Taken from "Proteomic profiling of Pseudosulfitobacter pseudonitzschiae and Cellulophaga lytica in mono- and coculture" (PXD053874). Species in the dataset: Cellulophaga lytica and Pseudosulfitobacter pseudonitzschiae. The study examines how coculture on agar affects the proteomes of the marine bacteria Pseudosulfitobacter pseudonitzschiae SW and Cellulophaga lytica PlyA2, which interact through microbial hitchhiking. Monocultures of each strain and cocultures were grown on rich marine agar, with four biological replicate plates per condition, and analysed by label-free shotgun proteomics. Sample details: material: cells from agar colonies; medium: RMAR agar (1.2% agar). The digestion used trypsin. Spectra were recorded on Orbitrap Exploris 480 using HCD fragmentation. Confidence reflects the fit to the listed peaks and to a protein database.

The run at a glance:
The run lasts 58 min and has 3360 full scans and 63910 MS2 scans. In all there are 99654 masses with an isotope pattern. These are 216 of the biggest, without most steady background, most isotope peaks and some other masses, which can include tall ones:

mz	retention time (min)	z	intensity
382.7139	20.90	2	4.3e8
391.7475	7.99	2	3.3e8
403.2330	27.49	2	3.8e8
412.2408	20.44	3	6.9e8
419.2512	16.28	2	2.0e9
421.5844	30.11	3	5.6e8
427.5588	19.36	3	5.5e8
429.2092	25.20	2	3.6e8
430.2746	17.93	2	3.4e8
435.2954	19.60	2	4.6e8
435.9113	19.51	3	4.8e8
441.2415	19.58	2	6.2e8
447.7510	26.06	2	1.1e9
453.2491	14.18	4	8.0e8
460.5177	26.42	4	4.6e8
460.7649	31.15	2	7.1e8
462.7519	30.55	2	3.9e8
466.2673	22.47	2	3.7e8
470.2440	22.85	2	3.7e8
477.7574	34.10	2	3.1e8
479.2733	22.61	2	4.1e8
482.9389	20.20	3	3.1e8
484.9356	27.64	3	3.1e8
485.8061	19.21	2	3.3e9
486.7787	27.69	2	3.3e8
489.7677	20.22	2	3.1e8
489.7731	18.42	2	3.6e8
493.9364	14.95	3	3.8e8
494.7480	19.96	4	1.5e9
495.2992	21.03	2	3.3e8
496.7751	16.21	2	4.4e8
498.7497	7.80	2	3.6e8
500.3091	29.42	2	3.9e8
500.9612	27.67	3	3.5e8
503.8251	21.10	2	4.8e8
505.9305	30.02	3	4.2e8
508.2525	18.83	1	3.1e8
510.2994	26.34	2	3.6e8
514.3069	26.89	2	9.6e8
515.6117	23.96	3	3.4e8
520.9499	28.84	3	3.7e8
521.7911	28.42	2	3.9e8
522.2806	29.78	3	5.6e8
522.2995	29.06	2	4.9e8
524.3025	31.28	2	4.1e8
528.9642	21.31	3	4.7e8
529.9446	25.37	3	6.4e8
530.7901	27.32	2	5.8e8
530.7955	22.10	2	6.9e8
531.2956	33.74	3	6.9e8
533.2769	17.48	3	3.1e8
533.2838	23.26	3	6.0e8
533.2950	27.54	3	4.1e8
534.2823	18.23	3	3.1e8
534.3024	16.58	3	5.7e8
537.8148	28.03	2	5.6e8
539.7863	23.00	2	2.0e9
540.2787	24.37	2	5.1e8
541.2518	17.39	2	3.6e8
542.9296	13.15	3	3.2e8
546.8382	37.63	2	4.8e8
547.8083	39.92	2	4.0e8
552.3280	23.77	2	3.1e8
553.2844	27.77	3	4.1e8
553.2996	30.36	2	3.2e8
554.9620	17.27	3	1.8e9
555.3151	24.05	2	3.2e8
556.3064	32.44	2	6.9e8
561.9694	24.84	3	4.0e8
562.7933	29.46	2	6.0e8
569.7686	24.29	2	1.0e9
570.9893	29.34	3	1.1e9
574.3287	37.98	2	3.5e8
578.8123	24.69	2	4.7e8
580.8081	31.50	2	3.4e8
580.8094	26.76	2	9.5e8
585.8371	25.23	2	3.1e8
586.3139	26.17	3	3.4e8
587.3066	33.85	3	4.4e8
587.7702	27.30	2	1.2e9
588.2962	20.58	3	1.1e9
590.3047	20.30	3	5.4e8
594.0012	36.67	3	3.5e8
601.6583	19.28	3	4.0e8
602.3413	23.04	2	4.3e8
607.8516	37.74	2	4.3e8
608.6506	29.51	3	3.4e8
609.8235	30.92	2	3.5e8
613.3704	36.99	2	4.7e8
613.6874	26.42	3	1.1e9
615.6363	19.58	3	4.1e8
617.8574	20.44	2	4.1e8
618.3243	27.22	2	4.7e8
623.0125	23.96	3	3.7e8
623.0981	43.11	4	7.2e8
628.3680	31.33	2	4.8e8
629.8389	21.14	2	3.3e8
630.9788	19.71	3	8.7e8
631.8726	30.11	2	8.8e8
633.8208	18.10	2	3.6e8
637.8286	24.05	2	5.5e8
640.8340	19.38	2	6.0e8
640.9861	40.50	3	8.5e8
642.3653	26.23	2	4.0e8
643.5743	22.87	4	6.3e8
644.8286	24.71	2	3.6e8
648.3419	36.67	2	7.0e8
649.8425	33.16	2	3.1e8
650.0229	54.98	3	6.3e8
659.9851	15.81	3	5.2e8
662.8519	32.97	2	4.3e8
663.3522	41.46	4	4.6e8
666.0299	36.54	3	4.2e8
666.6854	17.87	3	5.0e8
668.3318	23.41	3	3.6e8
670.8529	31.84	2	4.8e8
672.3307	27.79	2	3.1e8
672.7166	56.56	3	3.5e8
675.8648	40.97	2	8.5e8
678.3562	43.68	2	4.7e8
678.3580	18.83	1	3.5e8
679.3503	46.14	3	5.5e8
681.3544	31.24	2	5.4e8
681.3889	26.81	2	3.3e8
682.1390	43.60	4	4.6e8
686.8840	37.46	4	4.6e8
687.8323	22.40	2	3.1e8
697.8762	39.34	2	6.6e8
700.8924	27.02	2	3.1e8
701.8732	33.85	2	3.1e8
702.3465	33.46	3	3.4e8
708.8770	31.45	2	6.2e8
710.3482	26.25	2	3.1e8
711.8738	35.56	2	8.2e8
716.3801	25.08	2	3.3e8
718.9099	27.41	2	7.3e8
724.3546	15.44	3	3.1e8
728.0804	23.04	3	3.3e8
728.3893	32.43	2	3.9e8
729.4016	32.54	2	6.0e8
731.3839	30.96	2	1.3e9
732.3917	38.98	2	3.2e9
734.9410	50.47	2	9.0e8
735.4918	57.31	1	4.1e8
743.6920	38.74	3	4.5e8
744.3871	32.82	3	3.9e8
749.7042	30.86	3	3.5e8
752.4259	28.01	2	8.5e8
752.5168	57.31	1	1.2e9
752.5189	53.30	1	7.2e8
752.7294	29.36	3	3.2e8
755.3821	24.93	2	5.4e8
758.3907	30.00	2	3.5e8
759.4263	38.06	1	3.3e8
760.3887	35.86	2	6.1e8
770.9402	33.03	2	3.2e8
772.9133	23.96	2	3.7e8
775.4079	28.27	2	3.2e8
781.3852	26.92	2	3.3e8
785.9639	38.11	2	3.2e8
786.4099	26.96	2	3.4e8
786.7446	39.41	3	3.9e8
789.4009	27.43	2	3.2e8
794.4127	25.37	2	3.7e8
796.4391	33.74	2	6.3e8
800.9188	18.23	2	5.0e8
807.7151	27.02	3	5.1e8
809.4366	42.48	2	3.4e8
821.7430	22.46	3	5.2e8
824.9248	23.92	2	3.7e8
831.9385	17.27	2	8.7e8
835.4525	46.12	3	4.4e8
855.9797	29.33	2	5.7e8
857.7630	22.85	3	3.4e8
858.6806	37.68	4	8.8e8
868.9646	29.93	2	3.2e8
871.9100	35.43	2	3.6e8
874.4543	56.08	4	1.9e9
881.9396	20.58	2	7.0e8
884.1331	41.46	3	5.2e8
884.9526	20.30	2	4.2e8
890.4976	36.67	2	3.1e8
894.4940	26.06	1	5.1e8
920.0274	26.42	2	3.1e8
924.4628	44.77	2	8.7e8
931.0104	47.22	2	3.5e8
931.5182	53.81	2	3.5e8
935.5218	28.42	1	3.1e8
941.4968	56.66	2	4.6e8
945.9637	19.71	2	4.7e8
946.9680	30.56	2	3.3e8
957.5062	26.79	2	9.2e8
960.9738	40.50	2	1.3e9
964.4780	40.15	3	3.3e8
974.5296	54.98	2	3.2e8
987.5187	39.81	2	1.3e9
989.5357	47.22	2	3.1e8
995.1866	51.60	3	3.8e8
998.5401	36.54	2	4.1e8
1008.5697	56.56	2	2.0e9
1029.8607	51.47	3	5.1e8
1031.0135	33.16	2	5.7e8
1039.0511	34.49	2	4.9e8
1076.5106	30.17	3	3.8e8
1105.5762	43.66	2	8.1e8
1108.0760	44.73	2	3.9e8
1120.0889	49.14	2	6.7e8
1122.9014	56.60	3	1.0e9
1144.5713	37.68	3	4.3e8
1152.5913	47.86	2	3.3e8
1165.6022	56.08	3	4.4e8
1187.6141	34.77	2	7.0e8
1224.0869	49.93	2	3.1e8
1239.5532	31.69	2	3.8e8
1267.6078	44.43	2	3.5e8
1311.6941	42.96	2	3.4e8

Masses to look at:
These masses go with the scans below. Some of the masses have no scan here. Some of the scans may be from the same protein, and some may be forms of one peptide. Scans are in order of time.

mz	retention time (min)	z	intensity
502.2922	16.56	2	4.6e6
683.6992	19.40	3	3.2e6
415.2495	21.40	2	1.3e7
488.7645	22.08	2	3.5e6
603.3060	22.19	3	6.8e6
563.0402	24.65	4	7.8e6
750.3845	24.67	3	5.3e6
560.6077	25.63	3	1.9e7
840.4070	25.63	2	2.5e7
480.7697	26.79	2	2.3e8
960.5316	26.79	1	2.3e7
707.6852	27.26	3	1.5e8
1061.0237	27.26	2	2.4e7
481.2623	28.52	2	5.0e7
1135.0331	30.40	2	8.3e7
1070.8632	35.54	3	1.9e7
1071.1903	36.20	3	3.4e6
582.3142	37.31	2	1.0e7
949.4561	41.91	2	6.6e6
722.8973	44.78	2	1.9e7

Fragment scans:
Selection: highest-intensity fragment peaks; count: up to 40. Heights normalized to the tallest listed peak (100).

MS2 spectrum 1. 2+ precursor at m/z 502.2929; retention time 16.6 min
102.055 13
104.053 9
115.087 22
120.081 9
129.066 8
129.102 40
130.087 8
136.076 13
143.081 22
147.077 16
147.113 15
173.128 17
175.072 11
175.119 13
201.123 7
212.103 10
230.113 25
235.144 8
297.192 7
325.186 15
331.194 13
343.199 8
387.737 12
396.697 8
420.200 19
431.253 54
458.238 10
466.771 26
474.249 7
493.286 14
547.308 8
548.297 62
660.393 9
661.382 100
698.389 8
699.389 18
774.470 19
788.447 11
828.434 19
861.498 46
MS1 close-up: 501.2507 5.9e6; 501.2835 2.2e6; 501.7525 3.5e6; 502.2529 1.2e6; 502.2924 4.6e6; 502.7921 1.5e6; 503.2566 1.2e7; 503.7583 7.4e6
Annotation: 175.12 [y1 +R]; 420.20 [y3 +NM]; 548.30 [y4 +K]; 661.38 [y5 +L]; 331.19 [y5(2+)]; 774.47 [y6 +I]; 387.74 [y6(2+)]; 861.50 [y7 +S]; 431.25 [y7(2+)]; 466.77 [y8(2+) +A]; 143.08 [b2 +AA]; 230.11 [b3 +S]; 343.20 [b4 +I]; 212.10 [b3-H2O]; 325.19 [b4-H2O]; 115.09 [a2]; 493.29 [prec-H2O(2+)]; 173.13 [SI-CO internal]; 201.12 [SI internal]; 104.05 [immonium M]
Plausible peptides:
1) AASILKNMR, 99%
Protein: Cystathionine gamma-lyase (Celly_3025, F0RCW0)

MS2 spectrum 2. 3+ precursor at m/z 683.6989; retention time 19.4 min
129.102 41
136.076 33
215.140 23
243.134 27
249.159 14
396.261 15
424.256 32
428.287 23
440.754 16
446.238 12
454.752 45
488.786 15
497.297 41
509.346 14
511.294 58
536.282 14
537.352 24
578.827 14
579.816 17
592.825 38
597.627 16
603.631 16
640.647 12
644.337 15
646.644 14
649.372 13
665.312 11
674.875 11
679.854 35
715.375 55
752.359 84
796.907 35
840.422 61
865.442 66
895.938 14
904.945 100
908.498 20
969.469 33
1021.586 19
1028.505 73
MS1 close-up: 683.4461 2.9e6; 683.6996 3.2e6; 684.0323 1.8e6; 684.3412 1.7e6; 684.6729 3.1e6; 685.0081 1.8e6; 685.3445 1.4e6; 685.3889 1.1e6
Annotation: 752.36 [y6]; 865.44 [y7 +L]; 1028.51 [y8 +Y]; 908.50 [b8]; 454.75 [b8(2+)]; 1021.59 [b9 +L]; 511.29 [b9(2+)]; 592.83 [b10(2+) +Y]; 649.37 [b11(2+) +L]; 129.10 [y1-H2O]; 895.94 [y15-NH3(2+)]; 446.24 [b8-NH3(2+)]; 136.08 [immonium Y]
Plausible peptides:
1) IKKHSENALYLSQNFEK, 90%
Protein: Cystathionine gamma-lyase (Celly_3025, F0RCW0)

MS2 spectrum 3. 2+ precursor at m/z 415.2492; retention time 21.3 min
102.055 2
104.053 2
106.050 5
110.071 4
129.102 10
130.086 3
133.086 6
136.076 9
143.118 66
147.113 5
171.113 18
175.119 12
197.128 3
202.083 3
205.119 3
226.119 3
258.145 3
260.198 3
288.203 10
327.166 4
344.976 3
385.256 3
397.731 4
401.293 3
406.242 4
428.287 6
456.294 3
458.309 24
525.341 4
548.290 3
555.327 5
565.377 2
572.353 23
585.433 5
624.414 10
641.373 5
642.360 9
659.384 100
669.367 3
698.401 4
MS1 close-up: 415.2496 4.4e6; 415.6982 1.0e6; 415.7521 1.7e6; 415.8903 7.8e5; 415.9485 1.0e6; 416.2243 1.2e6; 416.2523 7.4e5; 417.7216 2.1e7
Annotation: 175.12 [y1 +R]; 288.20 [y2 +I]; 458.31 [y4 +GL]; 572.35 [y5 +N]; 659.38 [y6 +S]; 171.11 [b2 +GL]; 258.15 [b3 +S]; 555.33 [y5-NH3]; 641.37 [y6-H2O]; 642.36 [y6-NH3]; 143.12 [a2]; 406.24 [prec-H2O(2+)]; 202.08 [SN internal]
Plausible peptides:
1) GLSNGLIR, 99%
Protein: Cystathionine gamma-lyase (Celly_3025, F0RCW0)

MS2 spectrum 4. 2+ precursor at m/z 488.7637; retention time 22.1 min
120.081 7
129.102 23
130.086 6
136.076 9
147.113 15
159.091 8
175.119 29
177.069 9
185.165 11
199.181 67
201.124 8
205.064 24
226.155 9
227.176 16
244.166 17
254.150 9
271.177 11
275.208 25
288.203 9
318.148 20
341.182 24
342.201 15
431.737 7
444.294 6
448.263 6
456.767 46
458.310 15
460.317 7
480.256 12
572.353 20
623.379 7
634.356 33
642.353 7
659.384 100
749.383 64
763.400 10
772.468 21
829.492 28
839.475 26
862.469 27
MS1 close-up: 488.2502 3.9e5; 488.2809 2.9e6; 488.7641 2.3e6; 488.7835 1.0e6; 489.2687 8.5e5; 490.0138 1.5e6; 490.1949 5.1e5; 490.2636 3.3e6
Compared with scan 3, this peptide measures about 147.03 Da heavier. The peaks in common include scan 3's y1, y2, y4, y5 and y6. Moved by the same mass: scan 3's b2 to 318.15 (b3 here).
Annotation: 175.12 [y1 +R]; 288.20 [y2 +I]; 458.31 [y4 +GL]; 572.35 [y5 +N]; 659.38 [y6 +S]; 772.47 [y7 +L]; 829.49 [y8 +G]; 205.06 [b2 +M(+15.99)G]; 318.15 [b3 +L]; 271.18 [y2-NH3]; 642.35 [y6-NH3]; 254.15 [b3-CH4SO]; 341.18 [b4-CH4SO]; 177.07 [a2]; 456.77 [prec-CH4SO(2+)]; 480.26 [prec-NH3(2+)]
Plausible peptides:
1) M(+15.99)GLSNGLIR, 90%
Protein: Cystathionine gamma-lyase (Celly_3025, F0RCW0)

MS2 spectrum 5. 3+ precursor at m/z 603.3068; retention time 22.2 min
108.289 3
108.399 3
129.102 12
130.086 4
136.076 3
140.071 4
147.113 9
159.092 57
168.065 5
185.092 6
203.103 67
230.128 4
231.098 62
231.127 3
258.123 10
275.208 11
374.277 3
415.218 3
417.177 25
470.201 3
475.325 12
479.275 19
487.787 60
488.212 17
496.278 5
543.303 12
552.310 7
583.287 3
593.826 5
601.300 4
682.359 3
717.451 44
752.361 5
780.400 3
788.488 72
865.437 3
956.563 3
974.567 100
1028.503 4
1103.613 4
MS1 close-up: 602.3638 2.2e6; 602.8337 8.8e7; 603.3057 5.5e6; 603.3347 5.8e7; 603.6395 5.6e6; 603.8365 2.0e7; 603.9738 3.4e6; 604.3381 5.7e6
Compared with scan 2, this peptide measures about 241.18 Da lighter. Shared peaks include that scan's y6, y7 and y8. Moved by the same mass: scan 2's b9 to 780.40 (b7 here).
Annotation: 147.11 [y1 +K]; 752.36 [y6]; 865.44 [y7 +L]; 1028.50 [y8 +Y]; 780.40 [b7]; 129.10 [y1-H2O]; 130.09 [y1-NH3]; 136.08 [immonium Y]
Plausible peptides:
1) KHSENALYLSQNFEK, 80%
Protein: Cystathionine gamma-lyase (Celly_3025, F0RCW0), if the peptide is right
Apparently also in the isolation window: TEWAIETVKK, charge 2, m/z 602.83; its peaks: 231.10 [b2]; 275.21 [y2]; 374.28 [y3]; 417.18 [b3]; 475.33 [y4]; 488.21 [b4]; 601.30 [b5]; 717.45 [y6]; 788.49 [y7]; 974.57 [y8]; 1103.61 [y9]

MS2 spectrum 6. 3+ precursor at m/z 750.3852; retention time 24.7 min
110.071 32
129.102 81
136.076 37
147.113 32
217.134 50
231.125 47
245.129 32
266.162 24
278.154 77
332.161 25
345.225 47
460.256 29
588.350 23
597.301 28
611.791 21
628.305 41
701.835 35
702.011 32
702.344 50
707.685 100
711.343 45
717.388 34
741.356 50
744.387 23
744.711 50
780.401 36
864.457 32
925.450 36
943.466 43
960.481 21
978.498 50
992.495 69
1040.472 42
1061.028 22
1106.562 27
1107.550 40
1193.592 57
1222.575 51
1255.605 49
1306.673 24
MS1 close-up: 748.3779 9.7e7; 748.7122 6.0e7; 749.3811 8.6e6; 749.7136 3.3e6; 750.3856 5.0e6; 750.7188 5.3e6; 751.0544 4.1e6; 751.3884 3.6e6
Annotation: 345.23 [y3 +GLR]; 460.26 [y4 +D]; 588.35 [y5 +K]; 717.39 [y6 +E]; 864.46 [y7 +F]; 978.50 [y8 +N]; 1106.56 [y9 +Q]; 1193.59 [y10 +S]; 597.30 [y10(2+)]; 1306.67 [y11 +L]; 992.50 [y17(2+)]; 1061.03 [y18(2+) +H]; 707.69 [y18(3+)]; 266.16 [b2 +KH]; 780.40 [b7]; 943.47 [b8 +Y]; 960.48 [y8-H2O]; 925.45 [b8-H2O]; 744.39 [prec-H2O(3+)]; 744.71 [prec-NH3(3+)]; 110.07 [immonium H]; 136.08 [immonium Y]
Plausible peptides:
1) KHSENALYLSQNFEKDGLR, 99%
Protein: Cystathionine gamma-lyase (Celly_3025, F0RCW0)

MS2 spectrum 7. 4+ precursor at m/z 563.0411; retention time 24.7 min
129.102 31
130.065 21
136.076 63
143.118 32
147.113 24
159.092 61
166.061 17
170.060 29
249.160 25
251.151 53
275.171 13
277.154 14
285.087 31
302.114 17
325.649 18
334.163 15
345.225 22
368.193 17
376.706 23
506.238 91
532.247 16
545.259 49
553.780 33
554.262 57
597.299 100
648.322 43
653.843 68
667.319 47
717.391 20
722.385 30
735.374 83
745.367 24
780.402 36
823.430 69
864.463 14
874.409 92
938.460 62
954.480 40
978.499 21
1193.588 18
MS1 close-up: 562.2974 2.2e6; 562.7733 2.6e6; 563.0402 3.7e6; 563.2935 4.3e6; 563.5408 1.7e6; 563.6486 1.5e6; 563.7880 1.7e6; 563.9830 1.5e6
Same neutral mass as scan 6, at another charge and at about the same time. The peaks in common include scan 6's b7, y3, y6, y7, y8, y10 and y10(2+).
Annotation: 345.23 [y3 +GLR]; 717.39 [y6 +EKD]; 864.46 [y7 +F]; 978.50 [y8 +N]; 553.78 [y9(2+) +Q]; 1193.59 [y10 +S]; 597.30 [y10(2+)]; 653.84 [y11(2+) +L]; 735.37 [y12(2+) +Y]; 667.32 [b6]; 334.16 [b6(2+)]; 780.40 [b7 +L]; 325.65 [b6-NH3(2+)]; 136.08 [immonium Y]
Plausible peptides:
1) KHSENALYLSQNFEKDGLR, 99%
Protein: Cystathionine gamma-lyase (Celly_3025, F0RCW0)

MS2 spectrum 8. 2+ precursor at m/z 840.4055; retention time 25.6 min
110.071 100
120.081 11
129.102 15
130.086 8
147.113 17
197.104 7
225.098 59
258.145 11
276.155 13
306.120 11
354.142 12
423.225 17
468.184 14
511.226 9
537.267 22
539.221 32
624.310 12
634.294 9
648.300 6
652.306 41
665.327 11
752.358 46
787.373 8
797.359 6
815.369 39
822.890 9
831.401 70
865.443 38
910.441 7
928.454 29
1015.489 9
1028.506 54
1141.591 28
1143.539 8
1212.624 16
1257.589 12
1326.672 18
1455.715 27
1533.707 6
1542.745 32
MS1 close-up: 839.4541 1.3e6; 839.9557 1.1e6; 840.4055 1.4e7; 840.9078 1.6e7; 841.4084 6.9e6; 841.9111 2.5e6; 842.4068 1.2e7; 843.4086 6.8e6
Relative to scan 2, this peptide measures about 369.28 Da lighter. Recurring here: that scan's y6, y7 and y8. Shifted by that mass: scan 2's b8 to 539.22 (b5 here), b9 to 652.31 (b6 here).
Annotation: 147.11 [y1 +K]; 276.16 [y2 +E]; 423.23 [y3 +F]; 537.27 [y4 +N]; 665.33 [y5 +Q]; 752.36 [y6 +S]; 865.44 [y7 +L]; 1028.51 [y8 +Y]; 1141.59 [y9 +L]; 1212.62 [y10 +A]; 1326.67 [y11 +N]; 1455.72 [y12 +E]; 1542.75 [y13 +S]; 225.10 [b2 +HS]; 354.14 [b3 +E]; 468.18 [b4 +N]; 539.22 [b5 +A]; 652.31 [b6 +L]; 815.37 [b7 +Y]; 928.45 [b8 +L]; 1015.49 [b9 +S]; 1143.54 [b10 +Q]; 1257.59 [b11 +N]; 1533.71 [b13 +FE]; 129.10 [y1-H2O]; 130.09 [y1-NH3]; 258.15 [y2-H2O]; 648.30 [y5-NH3]; 634.29 [b6-H2O]; 797.36 [b7-H2O]; 910.44 [b8-H2O]; 197.10 [a2]; 511.23 [a5]; 624.31 [a6]; 787.37 [a7]; 831.40 [prec-H2O(2+)]; 110.07 [immonium H]; 120.08 [immonium F]
Plausible peptides:
1) HSENALYLSQNFEK, 99%
Protein: Cystathionine gamma-lyase (Celly_3025, F0RCW0)

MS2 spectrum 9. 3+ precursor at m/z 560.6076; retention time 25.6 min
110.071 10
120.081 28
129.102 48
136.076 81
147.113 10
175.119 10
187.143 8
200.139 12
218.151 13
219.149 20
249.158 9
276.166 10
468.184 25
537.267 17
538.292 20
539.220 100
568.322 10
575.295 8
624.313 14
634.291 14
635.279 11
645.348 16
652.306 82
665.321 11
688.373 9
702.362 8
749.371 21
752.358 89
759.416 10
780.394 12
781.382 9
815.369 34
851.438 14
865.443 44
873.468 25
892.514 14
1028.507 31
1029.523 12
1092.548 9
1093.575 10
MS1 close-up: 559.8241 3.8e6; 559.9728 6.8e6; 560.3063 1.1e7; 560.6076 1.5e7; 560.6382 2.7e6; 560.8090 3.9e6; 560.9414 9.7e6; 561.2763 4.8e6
The same neutral mass as scan 8, in a different charge state and at about the same time. The peaks in common include scan 8's b6, b7, y1, y4, y5, y6, y7 and y8.
Annotation: 147.11 [y1 +K]; 537.27 [y4 +NFE]; 665.32 [y5 +Q]; 752.36 [y6 +S]; 865.44 [y7 +L]; 1028.51 [y8 +Y]; 468.18 [b4]; 539.22 [b5 +A]; 652.31 [b6 +L]; 815.37 [b7 +Y]; 129.10 [y1-H2O]; 634.29 [b6-H2O]; 635.28 [b6-NH3]; 624.31 [a6]; 110.07 [immonium H]; 120.08 [immonium F]; 136.08 [immonium Y]
Plausible peptides:
1) HSENALYLSQNFEK, 99%
Protein: Cystathionine gamma-lyase (Celly_3025, F0RCW0)

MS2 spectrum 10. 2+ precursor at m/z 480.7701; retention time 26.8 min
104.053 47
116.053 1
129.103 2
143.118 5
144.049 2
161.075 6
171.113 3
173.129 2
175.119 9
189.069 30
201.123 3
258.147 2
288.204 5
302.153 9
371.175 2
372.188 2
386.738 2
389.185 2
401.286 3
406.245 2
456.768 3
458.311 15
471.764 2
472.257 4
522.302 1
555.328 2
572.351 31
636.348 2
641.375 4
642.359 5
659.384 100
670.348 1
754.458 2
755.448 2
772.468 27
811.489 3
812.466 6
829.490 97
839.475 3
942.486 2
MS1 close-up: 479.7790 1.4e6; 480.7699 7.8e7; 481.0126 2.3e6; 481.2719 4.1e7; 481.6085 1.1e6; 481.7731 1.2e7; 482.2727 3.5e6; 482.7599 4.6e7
Against scan 4, the neutral mass is about 15.99 Da lighter. The peaks in common include that scan's y1, y2, y4, y5, y6, y7 and y8. Moved by the same mass: scan 4's b3 to 302.15.
Annotation: 175.12 [y1 +R]; 288.20 [y2 +I]; 401.29 [y3 +L]; 458.31 [y4 +G]; 572.35 [y5 +N]; 659.38 [y6 +S]; 772.47 [y7 +L]; 386.74 [y7(2+)]; 829.49 [y8 +G]; 189.07 [b2 +MG]; 302.15 [b3 +L]; 389.19 [b4 +S]; 555.33 [y5-NH3]; 641.38 [y6-H2O]; 642.36 [y6-NH3]; 754.46 [y7-H2O]; 755.45 [y7-NH3]; 812.47 [y8-NH3]; 406.25 [y8-H2O(2+)]; 371.18 [b4-H2O]; 161.08 [a2]; 471.76 [prec-H2O(2+)]; 472.26 [prec-NH3(2+)]; 143.12 [GL-CO internal]; 171.11 [GL internal]; 173.13 [LS-CO internal]; 201.12 [LS internal]; 258.15 [GLS internal]; 372.19 [GLSN internal]; 104.05 [immonium M]
Plausible peptides:
1) MGLSNGLIR, 99%
Protein: Cystathionine gamma-lyase (Celly_3025, F0RCW0)

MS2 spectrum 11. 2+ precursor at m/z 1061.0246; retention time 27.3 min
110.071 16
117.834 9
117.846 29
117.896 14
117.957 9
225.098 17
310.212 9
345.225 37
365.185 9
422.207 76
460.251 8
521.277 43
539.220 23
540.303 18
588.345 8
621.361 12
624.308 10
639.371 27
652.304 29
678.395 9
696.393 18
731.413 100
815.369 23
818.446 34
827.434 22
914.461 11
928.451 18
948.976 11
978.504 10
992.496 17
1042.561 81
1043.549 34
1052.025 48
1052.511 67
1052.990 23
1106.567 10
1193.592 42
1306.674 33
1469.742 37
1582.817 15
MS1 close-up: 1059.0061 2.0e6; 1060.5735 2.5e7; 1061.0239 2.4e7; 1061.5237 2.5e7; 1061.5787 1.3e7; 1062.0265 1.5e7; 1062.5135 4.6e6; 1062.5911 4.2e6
Relative to scan 6, the neutral mass is about 128.10 Da lighter. Shared peaks include that scan's y3, y4, y5, y8, y9, y10, y11 and y17(2+). Shifted by that mass: scan 6's b7 to 652.30 (b6 here), b8 to 815.37 (b7 here).
Annotation: 345.23 [y3 +GLR]; 460.25 [y4 +D]; 588.35 [y5 +K]; 978.50 [y8 +NFE]; 1106.57 [y9 +Q]; 1193.59 [y10 +S]; 1306.67 [y11 +L]; 1469.74 [y12 +Y]; 1582.82 [y13 +L]; 827.43 [y14(2+) +A]; 948.98 [y16(2+) +EN]; 992.50 [y17(2+) +S]; 225.10 [b2 +HS]; 539.22 [b5 +ENA]; 652.30 [b6 +L]; 815.37 [b7 +Y]; 928.45 [b8 +L]; 624.31 [a6]; 1052.03 [prec-H2O(2+)]; 1052.51 [prec-NH3(2+)]; 110.07 [immonium H]
Plausible peptides:
1) HSENALYLSQNFEKDGLR, 99%
Protein: Cystathionine gamma-lyase (Celly_3025, F0RCW0)

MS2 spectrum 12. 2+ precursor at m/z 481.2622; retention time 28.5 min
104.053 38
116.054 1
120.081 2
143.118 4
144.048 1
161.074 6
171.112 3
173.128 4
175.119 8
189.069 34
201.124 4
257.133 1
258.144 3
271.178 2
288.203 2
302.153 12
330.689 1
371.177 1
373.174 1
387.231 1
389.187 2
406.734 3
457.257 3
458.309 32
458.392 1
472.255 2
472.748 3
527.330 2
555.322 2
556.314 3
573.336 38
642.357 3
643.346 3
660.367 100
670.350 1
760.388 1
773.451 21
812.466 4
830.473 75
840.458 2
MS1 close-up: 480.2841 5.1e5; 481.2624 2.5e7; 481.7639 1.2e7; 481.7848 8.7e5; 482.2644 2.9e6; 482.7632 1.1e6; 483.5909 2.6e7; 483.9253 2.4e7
Against scan 10, this peptide measures about 0.98 Da heavier. Recurring here: that scan's b2, b3, b4, y1, y2 and y4. Shifted by that mass, divided by the ion's charge: scan 10's y5 to 573.34, y6 to 660.37, y7 to 773.45, y7(2+) to 387.23, y8 to 830.47.
Annotation: 175.12 [y1 +R]; 288.20 [y2 +I]; 458.31 [y4 +GL]; 573.34 [y5 +N(+0.98)]; 660.37 [y6 +S]; 330.69 [y6(2+)]; 773.45 [y7 +L]; 387.23 [y7(2+)]; 830.47 [y8 +G]; 189.07 [b2 +MG]; 302.15 [b3 +L]; 389.19 [b4 +S]; 271.18 [y2-NH3]; 556.31 [y5-NH3]; 642.36 [y6-H2O]; 643.35 [y6-NH3]; 812.47 [y8-H2O]; 406.73 [y8-H2O(2+)]; 371.18 [b4-H2O]; 161.07 [a2]; 472.26 [prec-H2O(2+)]; 472.75 [prec-NH3(2+)]; 143.12 [GL-CO internal]; 171.11 [GL internal]; 173.13 [LS-CO internal]; 201.12 [LS internal]; 258.14 [GLS internal]; 373.17 [GLSN(+0.98) internal]; 104.05 [immonium M]
Plausible peptides:
1) MGLSN(+0.98)GLIR, 99%
Protein: Cystathionine gamma-lyase (Celly_3025, F0RCW0)

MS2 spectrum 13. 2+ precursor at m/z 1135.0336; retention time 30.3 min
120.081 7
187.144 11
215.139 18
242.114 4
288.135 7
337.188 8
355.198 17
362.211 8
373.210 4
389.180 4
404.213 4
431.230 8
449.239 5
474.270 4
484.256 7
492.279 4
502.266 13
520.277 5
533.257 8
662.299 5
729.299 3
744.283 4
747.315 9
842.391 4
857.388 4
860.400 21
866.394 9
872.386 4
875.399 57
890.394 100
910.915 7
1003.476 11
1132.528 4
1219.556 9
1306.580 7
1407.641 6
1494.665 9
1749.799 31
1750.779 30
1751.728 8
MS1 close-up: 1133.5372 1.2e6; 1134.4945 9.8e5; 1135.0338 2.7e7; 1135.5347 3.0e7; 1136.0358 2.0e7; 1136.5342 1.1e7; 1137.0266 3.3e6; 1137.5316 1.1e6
Annotation: 404.21 [y3 +QEK]; 533.26 [y4 +E]; 662.30 [y5 +E]; 890.39 [y7 +PM]; 1003.48 [y8 +I]; 1132.53 [y9 +E]; 1219.56 [y10 +S]; 1306.58 [y11 +S]; 1407.64 [y12 +T]; 1494.67 [y13 +S]; 1749.80 [y16 +PGT]; 875.40 [y16(2+)]; 910.92 [y17(2+) +A]; 215.14 [b2 +TL]; 362.21 [b3 +F]; 449.24 [b4 +S]; 520.28 [b5 +A]; 872.39 [y7-H2O]; 866.39 [y16-H2O(2+)]; 431.23 [b4-H2O]; 502.27 [b5-H2O]; 187.14 [a2]; 492.28 [a5]; 744.28 [PMEEQE internal]; 120.08 [immonium F]
Plausible peptides:
1) TLFSAPGTSTSSEIPMEEQEK, 99%
Protein: Cystathionine gamma-lyase (Celly_3025, F0RCW0)

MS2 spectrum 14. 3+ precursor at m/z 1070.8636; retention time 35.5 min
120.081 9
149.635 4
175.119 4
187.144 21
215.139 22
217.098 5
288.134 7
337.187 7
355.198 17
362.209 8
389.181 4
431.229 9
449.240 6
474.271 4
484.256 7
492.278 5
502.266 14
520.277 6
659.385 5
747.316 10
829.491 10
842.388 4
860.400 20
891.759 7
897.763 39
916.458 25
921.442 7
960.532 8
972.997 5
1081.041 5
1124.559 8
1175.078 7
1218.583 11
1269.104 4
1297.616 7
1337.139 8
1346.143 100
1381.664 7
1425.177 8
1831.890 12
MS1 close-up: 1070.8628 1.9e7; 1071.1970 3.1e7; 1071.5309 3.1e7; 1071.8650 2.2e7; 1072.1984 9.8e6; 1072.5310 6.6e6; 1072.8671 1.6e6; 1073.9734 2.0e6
Relative to scan 13, this peptide measures about 941.52 Da heavier. Shared peaks include scan 13's b2, b3, b4 and b5. Moved by the same mass, divided by the ion's charge: scan 13's y7 to 1831.89 (y16 here), y16(2+) to 1346.14 (y25(2+) here), y17(2+) to 1381.66 (y26(2+) here).
Annotation: 175.12 [y1 +R]; 659.39 [y6]; 829.49 [y8 +GL]; 960.53 [y9 +M]; 1831.89 [y16]; 916.46 [y16(2+)]; 973.00 [y17(2+) +I]; 1081.04 [y19(2+) +SE]; 1124.56 [y20(2+) +S]; 1175.08 [y21(2+) +T]; 1218.58 [y22(2+) +S]; 1269.10 [y23(2+) +T]; 1297.62 [y24(2+) +G]; 1346.14 [y25(2+) +P]; 1381.66 [y26(2+) +A]; 1425.18 [y27(2+) +S]; 215.14 [b2 +TL]; 362.21 [b3 +F]; 449.24 [b4 +S]; 520.28 [b5 +A]; 1337.14 [y25-H2O(2+)]; 431.23 [b4-H2O]; 502.27 [b5-H2O]; 187.14 [a2]; 492.28 [a5]; 120.08 [immonium F]
Plausible peptides:
1) TLFSAPGTSTSSEIPMEEQEKMGLSNGLIR, 99%
Protein: Cystathionine gamma-lyase (Celly_3025, F0RCW0)

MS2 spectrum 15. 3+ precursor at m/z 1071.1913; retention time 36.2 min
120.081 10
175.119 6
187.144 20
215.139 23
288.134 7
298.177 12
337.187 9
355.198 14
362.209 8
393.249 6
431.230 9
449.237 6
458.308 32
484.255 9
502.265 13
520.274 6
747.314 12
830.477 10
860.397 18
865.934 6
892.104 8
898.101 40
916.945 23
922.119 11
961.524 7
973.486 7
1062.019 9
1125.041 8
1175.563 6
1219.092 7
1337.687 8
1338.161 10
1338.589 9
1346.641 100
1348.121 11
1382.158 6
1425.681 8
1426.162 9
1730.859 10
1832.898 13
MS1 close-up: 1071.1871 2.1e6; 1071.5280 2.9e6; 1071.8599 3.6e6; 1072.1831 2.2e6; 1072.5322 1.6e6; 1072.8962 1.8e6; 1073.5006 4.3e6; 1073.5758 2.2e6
Relative to scan 14, this peptide measures about 0.98 Da heavier. The peaks in common include scan 14's b2, b3, b4, b5 and y1. Moved by the same mass, divided by the ion's charge: scan 14's y8 to 830.48, y9 to 961.52, y16 to 1832.90, y16(2+) to 916.95, y17(2+) to 973.49.
Annotation: 175.12 [y1 +R]; 458.31 [y4 +GLI]; 830.48 [y8]; 961.52 [y9 +M]; 1832.90 [y16]; 916.95 [y16(2+)]; 973.49 [y17(2+) +I]; 1125.04 [y20(2+) +SSE]; 1175.56 [y21(2+) +T]; 1219.09 [y22(2+) +S]; 1346.64 [y25(2+) +PGT]; 1382.16 [y26(2+) +A]; 1425.68 [y27(2+) +S]; 215.14 [b2 +TL]; 362.21 [b3 +F]; 449.24 [b4 +S]; 520.27 [b5 +A]; 431.23 [b4-H2O]; 502.27 [b5-H2O]; 187.14 [a2]; 120.08 [immonium F]
Plausible peptides:
1) TLFSAPGTSTSSEIPMEEQEKMGLSN(+0.98)GLIR, 85%
Protein: Cystathionine gamma-lyase (Celly_3025, F0RCW0)

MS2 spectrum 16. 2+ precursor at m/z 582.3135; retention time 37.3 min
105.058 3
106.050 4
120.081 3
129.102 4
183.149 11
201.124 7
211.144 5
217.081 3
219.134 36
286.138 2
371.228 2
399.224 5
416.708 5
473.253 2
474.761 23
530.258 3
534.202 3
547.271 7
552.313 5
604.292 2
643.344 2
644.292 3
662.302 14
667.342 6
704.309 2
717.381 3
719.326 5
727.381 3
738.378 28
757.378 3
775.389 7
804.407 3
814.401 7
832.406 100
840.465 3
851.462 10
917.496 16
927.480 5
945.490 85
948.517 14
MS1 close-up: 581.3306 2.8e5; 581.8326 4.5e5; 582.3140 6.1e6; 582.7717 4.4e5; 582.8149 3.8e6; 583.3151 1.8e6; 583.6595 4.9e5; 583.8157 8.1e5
Annotation: 106.05 [y1 +S]; 219.13 [y2 +L]; 547.27 [b4]; 662.30 [b5 +D]; 775.39 [b6 +L]; 832.41 [b7 +G]; 416.71 [b7(2+)]; 945.49 [b8 +I]; 473.25 [b8(2+)]; 201.12 [y2-H2O]; 371.23 [y4-H2O]; 644.29 [b5-H2O]; 757.38 [b6-H2O]; 814.40 [b7-H2O]; 927.48 [b8-H2O]; 804.41 [a7]; 917.50 [a8]; 286.14 [DLG internal]; 399.22 [IDLG internal]; 534.20 [C[+71.0371]MID internal]
Plausible peptides:
1) KC[+71.0371]MIDLGILS, 90%
Protein: Cystathionine gamma-lyase (Celly_3025, F0RCW0)

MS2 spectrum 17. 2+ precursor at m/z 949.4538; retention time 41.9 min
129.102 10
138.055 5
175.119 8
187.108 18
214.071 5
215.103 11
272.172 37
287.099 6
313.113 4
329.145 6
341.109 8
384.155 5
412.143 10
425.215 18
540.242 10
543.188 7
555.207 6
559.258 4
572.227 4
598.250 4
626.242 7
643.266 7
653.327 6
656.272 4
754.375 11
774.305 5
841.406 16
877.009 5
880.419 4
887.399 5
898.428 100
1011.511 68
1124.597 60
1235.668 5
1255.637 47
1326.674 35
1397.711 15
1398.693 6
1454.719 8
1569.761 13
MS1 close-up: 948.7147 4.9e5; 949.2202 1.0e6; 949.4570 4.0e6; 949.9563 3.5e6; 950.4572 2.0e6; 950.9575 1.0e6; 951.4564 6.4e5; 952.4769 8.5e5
Annotation: 175.12 [y1 +R]; 425.22 [y3 +SY]; 540.24 [y4 +D]; 653.33 [y5 +L]; 754.38 [y6 +T]; 841.41 [y7 +S]; 898.43 [y8 +G]; 1011.51 [y9 +L]; 1124.60 [y10 +L]; 1255.64 [y11 +M]; 1326.67 [y12 +A]; 1397.71 [y13 +A]; 1569.76 [y15 +N(+0.98)G]; 215.10 [b2 +DV]; 329.15 [b3 +N]; 572.23 [b6 +N(+0.98)GA]; 643.27 [b7 +A]; 774.31 [b8 +M]; 887.40 [b9 +L]; 880.42 [y8-H2O]; 555.21 [b6-NH3]; 626.24 [b7-NH3]; 187.11 [a2]; 287.10 [NN(+0.98)G internal]
Plausible peptides:
1) DVNN(+0.98)GAAMLLGSTLDSYR, 98%
Protein: Cystathionine gamma-lyase (Celly_3025, F0RCW0)

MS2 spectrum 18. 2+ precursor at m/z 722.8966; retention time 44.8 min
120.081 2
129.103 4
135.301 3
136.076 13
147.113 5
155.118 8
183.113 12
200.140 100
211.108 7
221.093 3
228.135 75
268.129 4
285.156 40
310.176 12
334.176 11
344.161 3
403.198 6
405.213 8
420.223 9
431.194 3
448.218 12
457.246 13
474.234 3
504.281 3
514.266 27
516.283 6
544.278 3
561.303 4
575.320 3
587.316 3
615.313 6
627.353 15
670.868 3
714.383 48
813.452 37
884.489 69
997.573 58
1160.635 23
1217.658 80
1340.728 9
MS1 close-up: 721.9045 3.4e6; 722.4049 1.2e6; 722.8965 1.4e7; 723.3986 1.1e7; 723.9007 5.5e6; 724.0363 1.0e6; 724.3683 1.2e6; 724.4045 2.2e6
Annotation: 147.11 [y1 +K]; 310.18 [y2 +Y]; 457.25 [y3 +F]; 514.27 [y4 +G]; 627.35 [y5 +L]; 714.38 [y6 +S]; 813.45 [y7 +V]; 884.49 [y8 +A]; 997.57 [y9 +L]; 1160.64 [y10 +Y]; 1217.66 [y11 +G]; 228.14 [b2 +NL]; 285.16 [b3 +G]; 448.22 [b4 +Y]; 561.30 [b5 +L]; 129.10 [y1-H2O]; 211.11 [b2-NH3]; 268.13 [b3-NH3]; 431.19 [b4-NH3]; 544.28 [b5-NH3]; 615.31 [b6-NH3]; 200.14 [a2]; 420.22 [a4]; 221.09 [GY internal]; 334.18 [LGY internal]; 405.21 [GYLA internal]; 120.08 [immonium F]; 136.08 [immonium Y]
Plausible peptides:
1) NLGYLAVSLGFYK, 99%
Protein: Cystathionine gamma-lyase (Celly_3025, F0RCW0)

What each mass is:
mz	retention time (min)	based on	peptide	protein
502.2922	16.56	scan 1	AASILKNMR	Cystathionine gamma-lyase (F0RCW0)
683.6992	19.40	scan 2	IKKHSENALYLSQNFEK	Cystathionine gamma-lyase (F0RCW0)
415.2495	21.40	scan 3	GLSNGLIR	Cystathionine gamma-lyase (F0RCW0)
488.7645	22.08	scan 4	M(+15.99)GLSNGLIR	Cystathionine gamma-lyase (F0RCW0)
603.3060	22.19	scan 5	KHSENALYLSQNFEK (uncertain)	Cystathionine gamma-lyase (F0RCW0), if the peptide is right
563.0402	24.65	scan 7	KHSENALYLSQNFEKDGLR	Cystathionine gamma-lyase (F0RCW0)
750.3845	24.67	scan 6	KHSENALYLSQNFEKDGLR	Cystathionine gamma-lyase (F0RCW0)
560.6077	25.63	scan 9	HSENALYLSQNFEK	Cystathionine gamma-lyase (F0RCW0)
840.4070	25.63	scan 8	HSENALYLSQNFEK	Cystathionine gamma-lyase (F0RCW0)
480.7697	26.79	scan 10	MGLSNGLIR	Cystathionine gamma-lyase (F0RCW0)
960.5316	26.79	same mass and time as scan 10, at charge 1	MGLSNGLIR	Cystathionine gamma-lyase (F0RCW0)
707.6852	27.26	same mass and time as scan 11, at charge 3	HSENALYLSQNFEKDGLR	Cystathionine gamma-lyase (F0RCW0)
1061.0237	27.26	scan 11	HSENALYLSQNFEKDGLR	Cystathionine gamma-lyase (F0RCW0)
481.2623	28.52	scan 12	MGLSN(+0.98)GLIR	Cystathionine gamma-lyase (F0RCW0)
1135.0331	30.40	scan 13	TLFSAPGTSTSSEIPMEEQEK	Cystathionine gamma-lyase (F0RCW0)
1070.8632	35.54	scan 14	TLFSAPGTSTSSEIPMEEQEKMGLSNGLIR	Cystathionine gamma-lyase (F0RCW0)
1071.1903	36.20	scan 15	TLFSAPGTSTSSEIPMEEQEKMGLSN(+0.98)GLIR	Cystathionine gamma-lyase (F0RCW0)
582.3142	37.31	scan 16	KC[+71.0371]MIDLGILS	Cystathionine gamma-lyase (F0RCW0)
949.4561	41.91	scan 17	DVNN(+0.98)GAAMLLGSTLDSYR	Cystathionine gamma-lyase (F0RCW0)
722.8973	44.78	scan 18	NLGYLAVSLGFYK	Cystathionine gamma-lyase (F0RCW0)

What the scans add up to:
- Scans 1, 2, 3, 4, 6, 7, 8, 9, 10, 11, 12, 13, 14, 15, 16, 17 and 18: 12 peptides of Cystathionine gamma-lyase (Celly_3025, F0RCW0). These scans cover residues 229-255, 261-281, 331-373 and 391-400 of its 400 residues. Scan 5 may belong here too.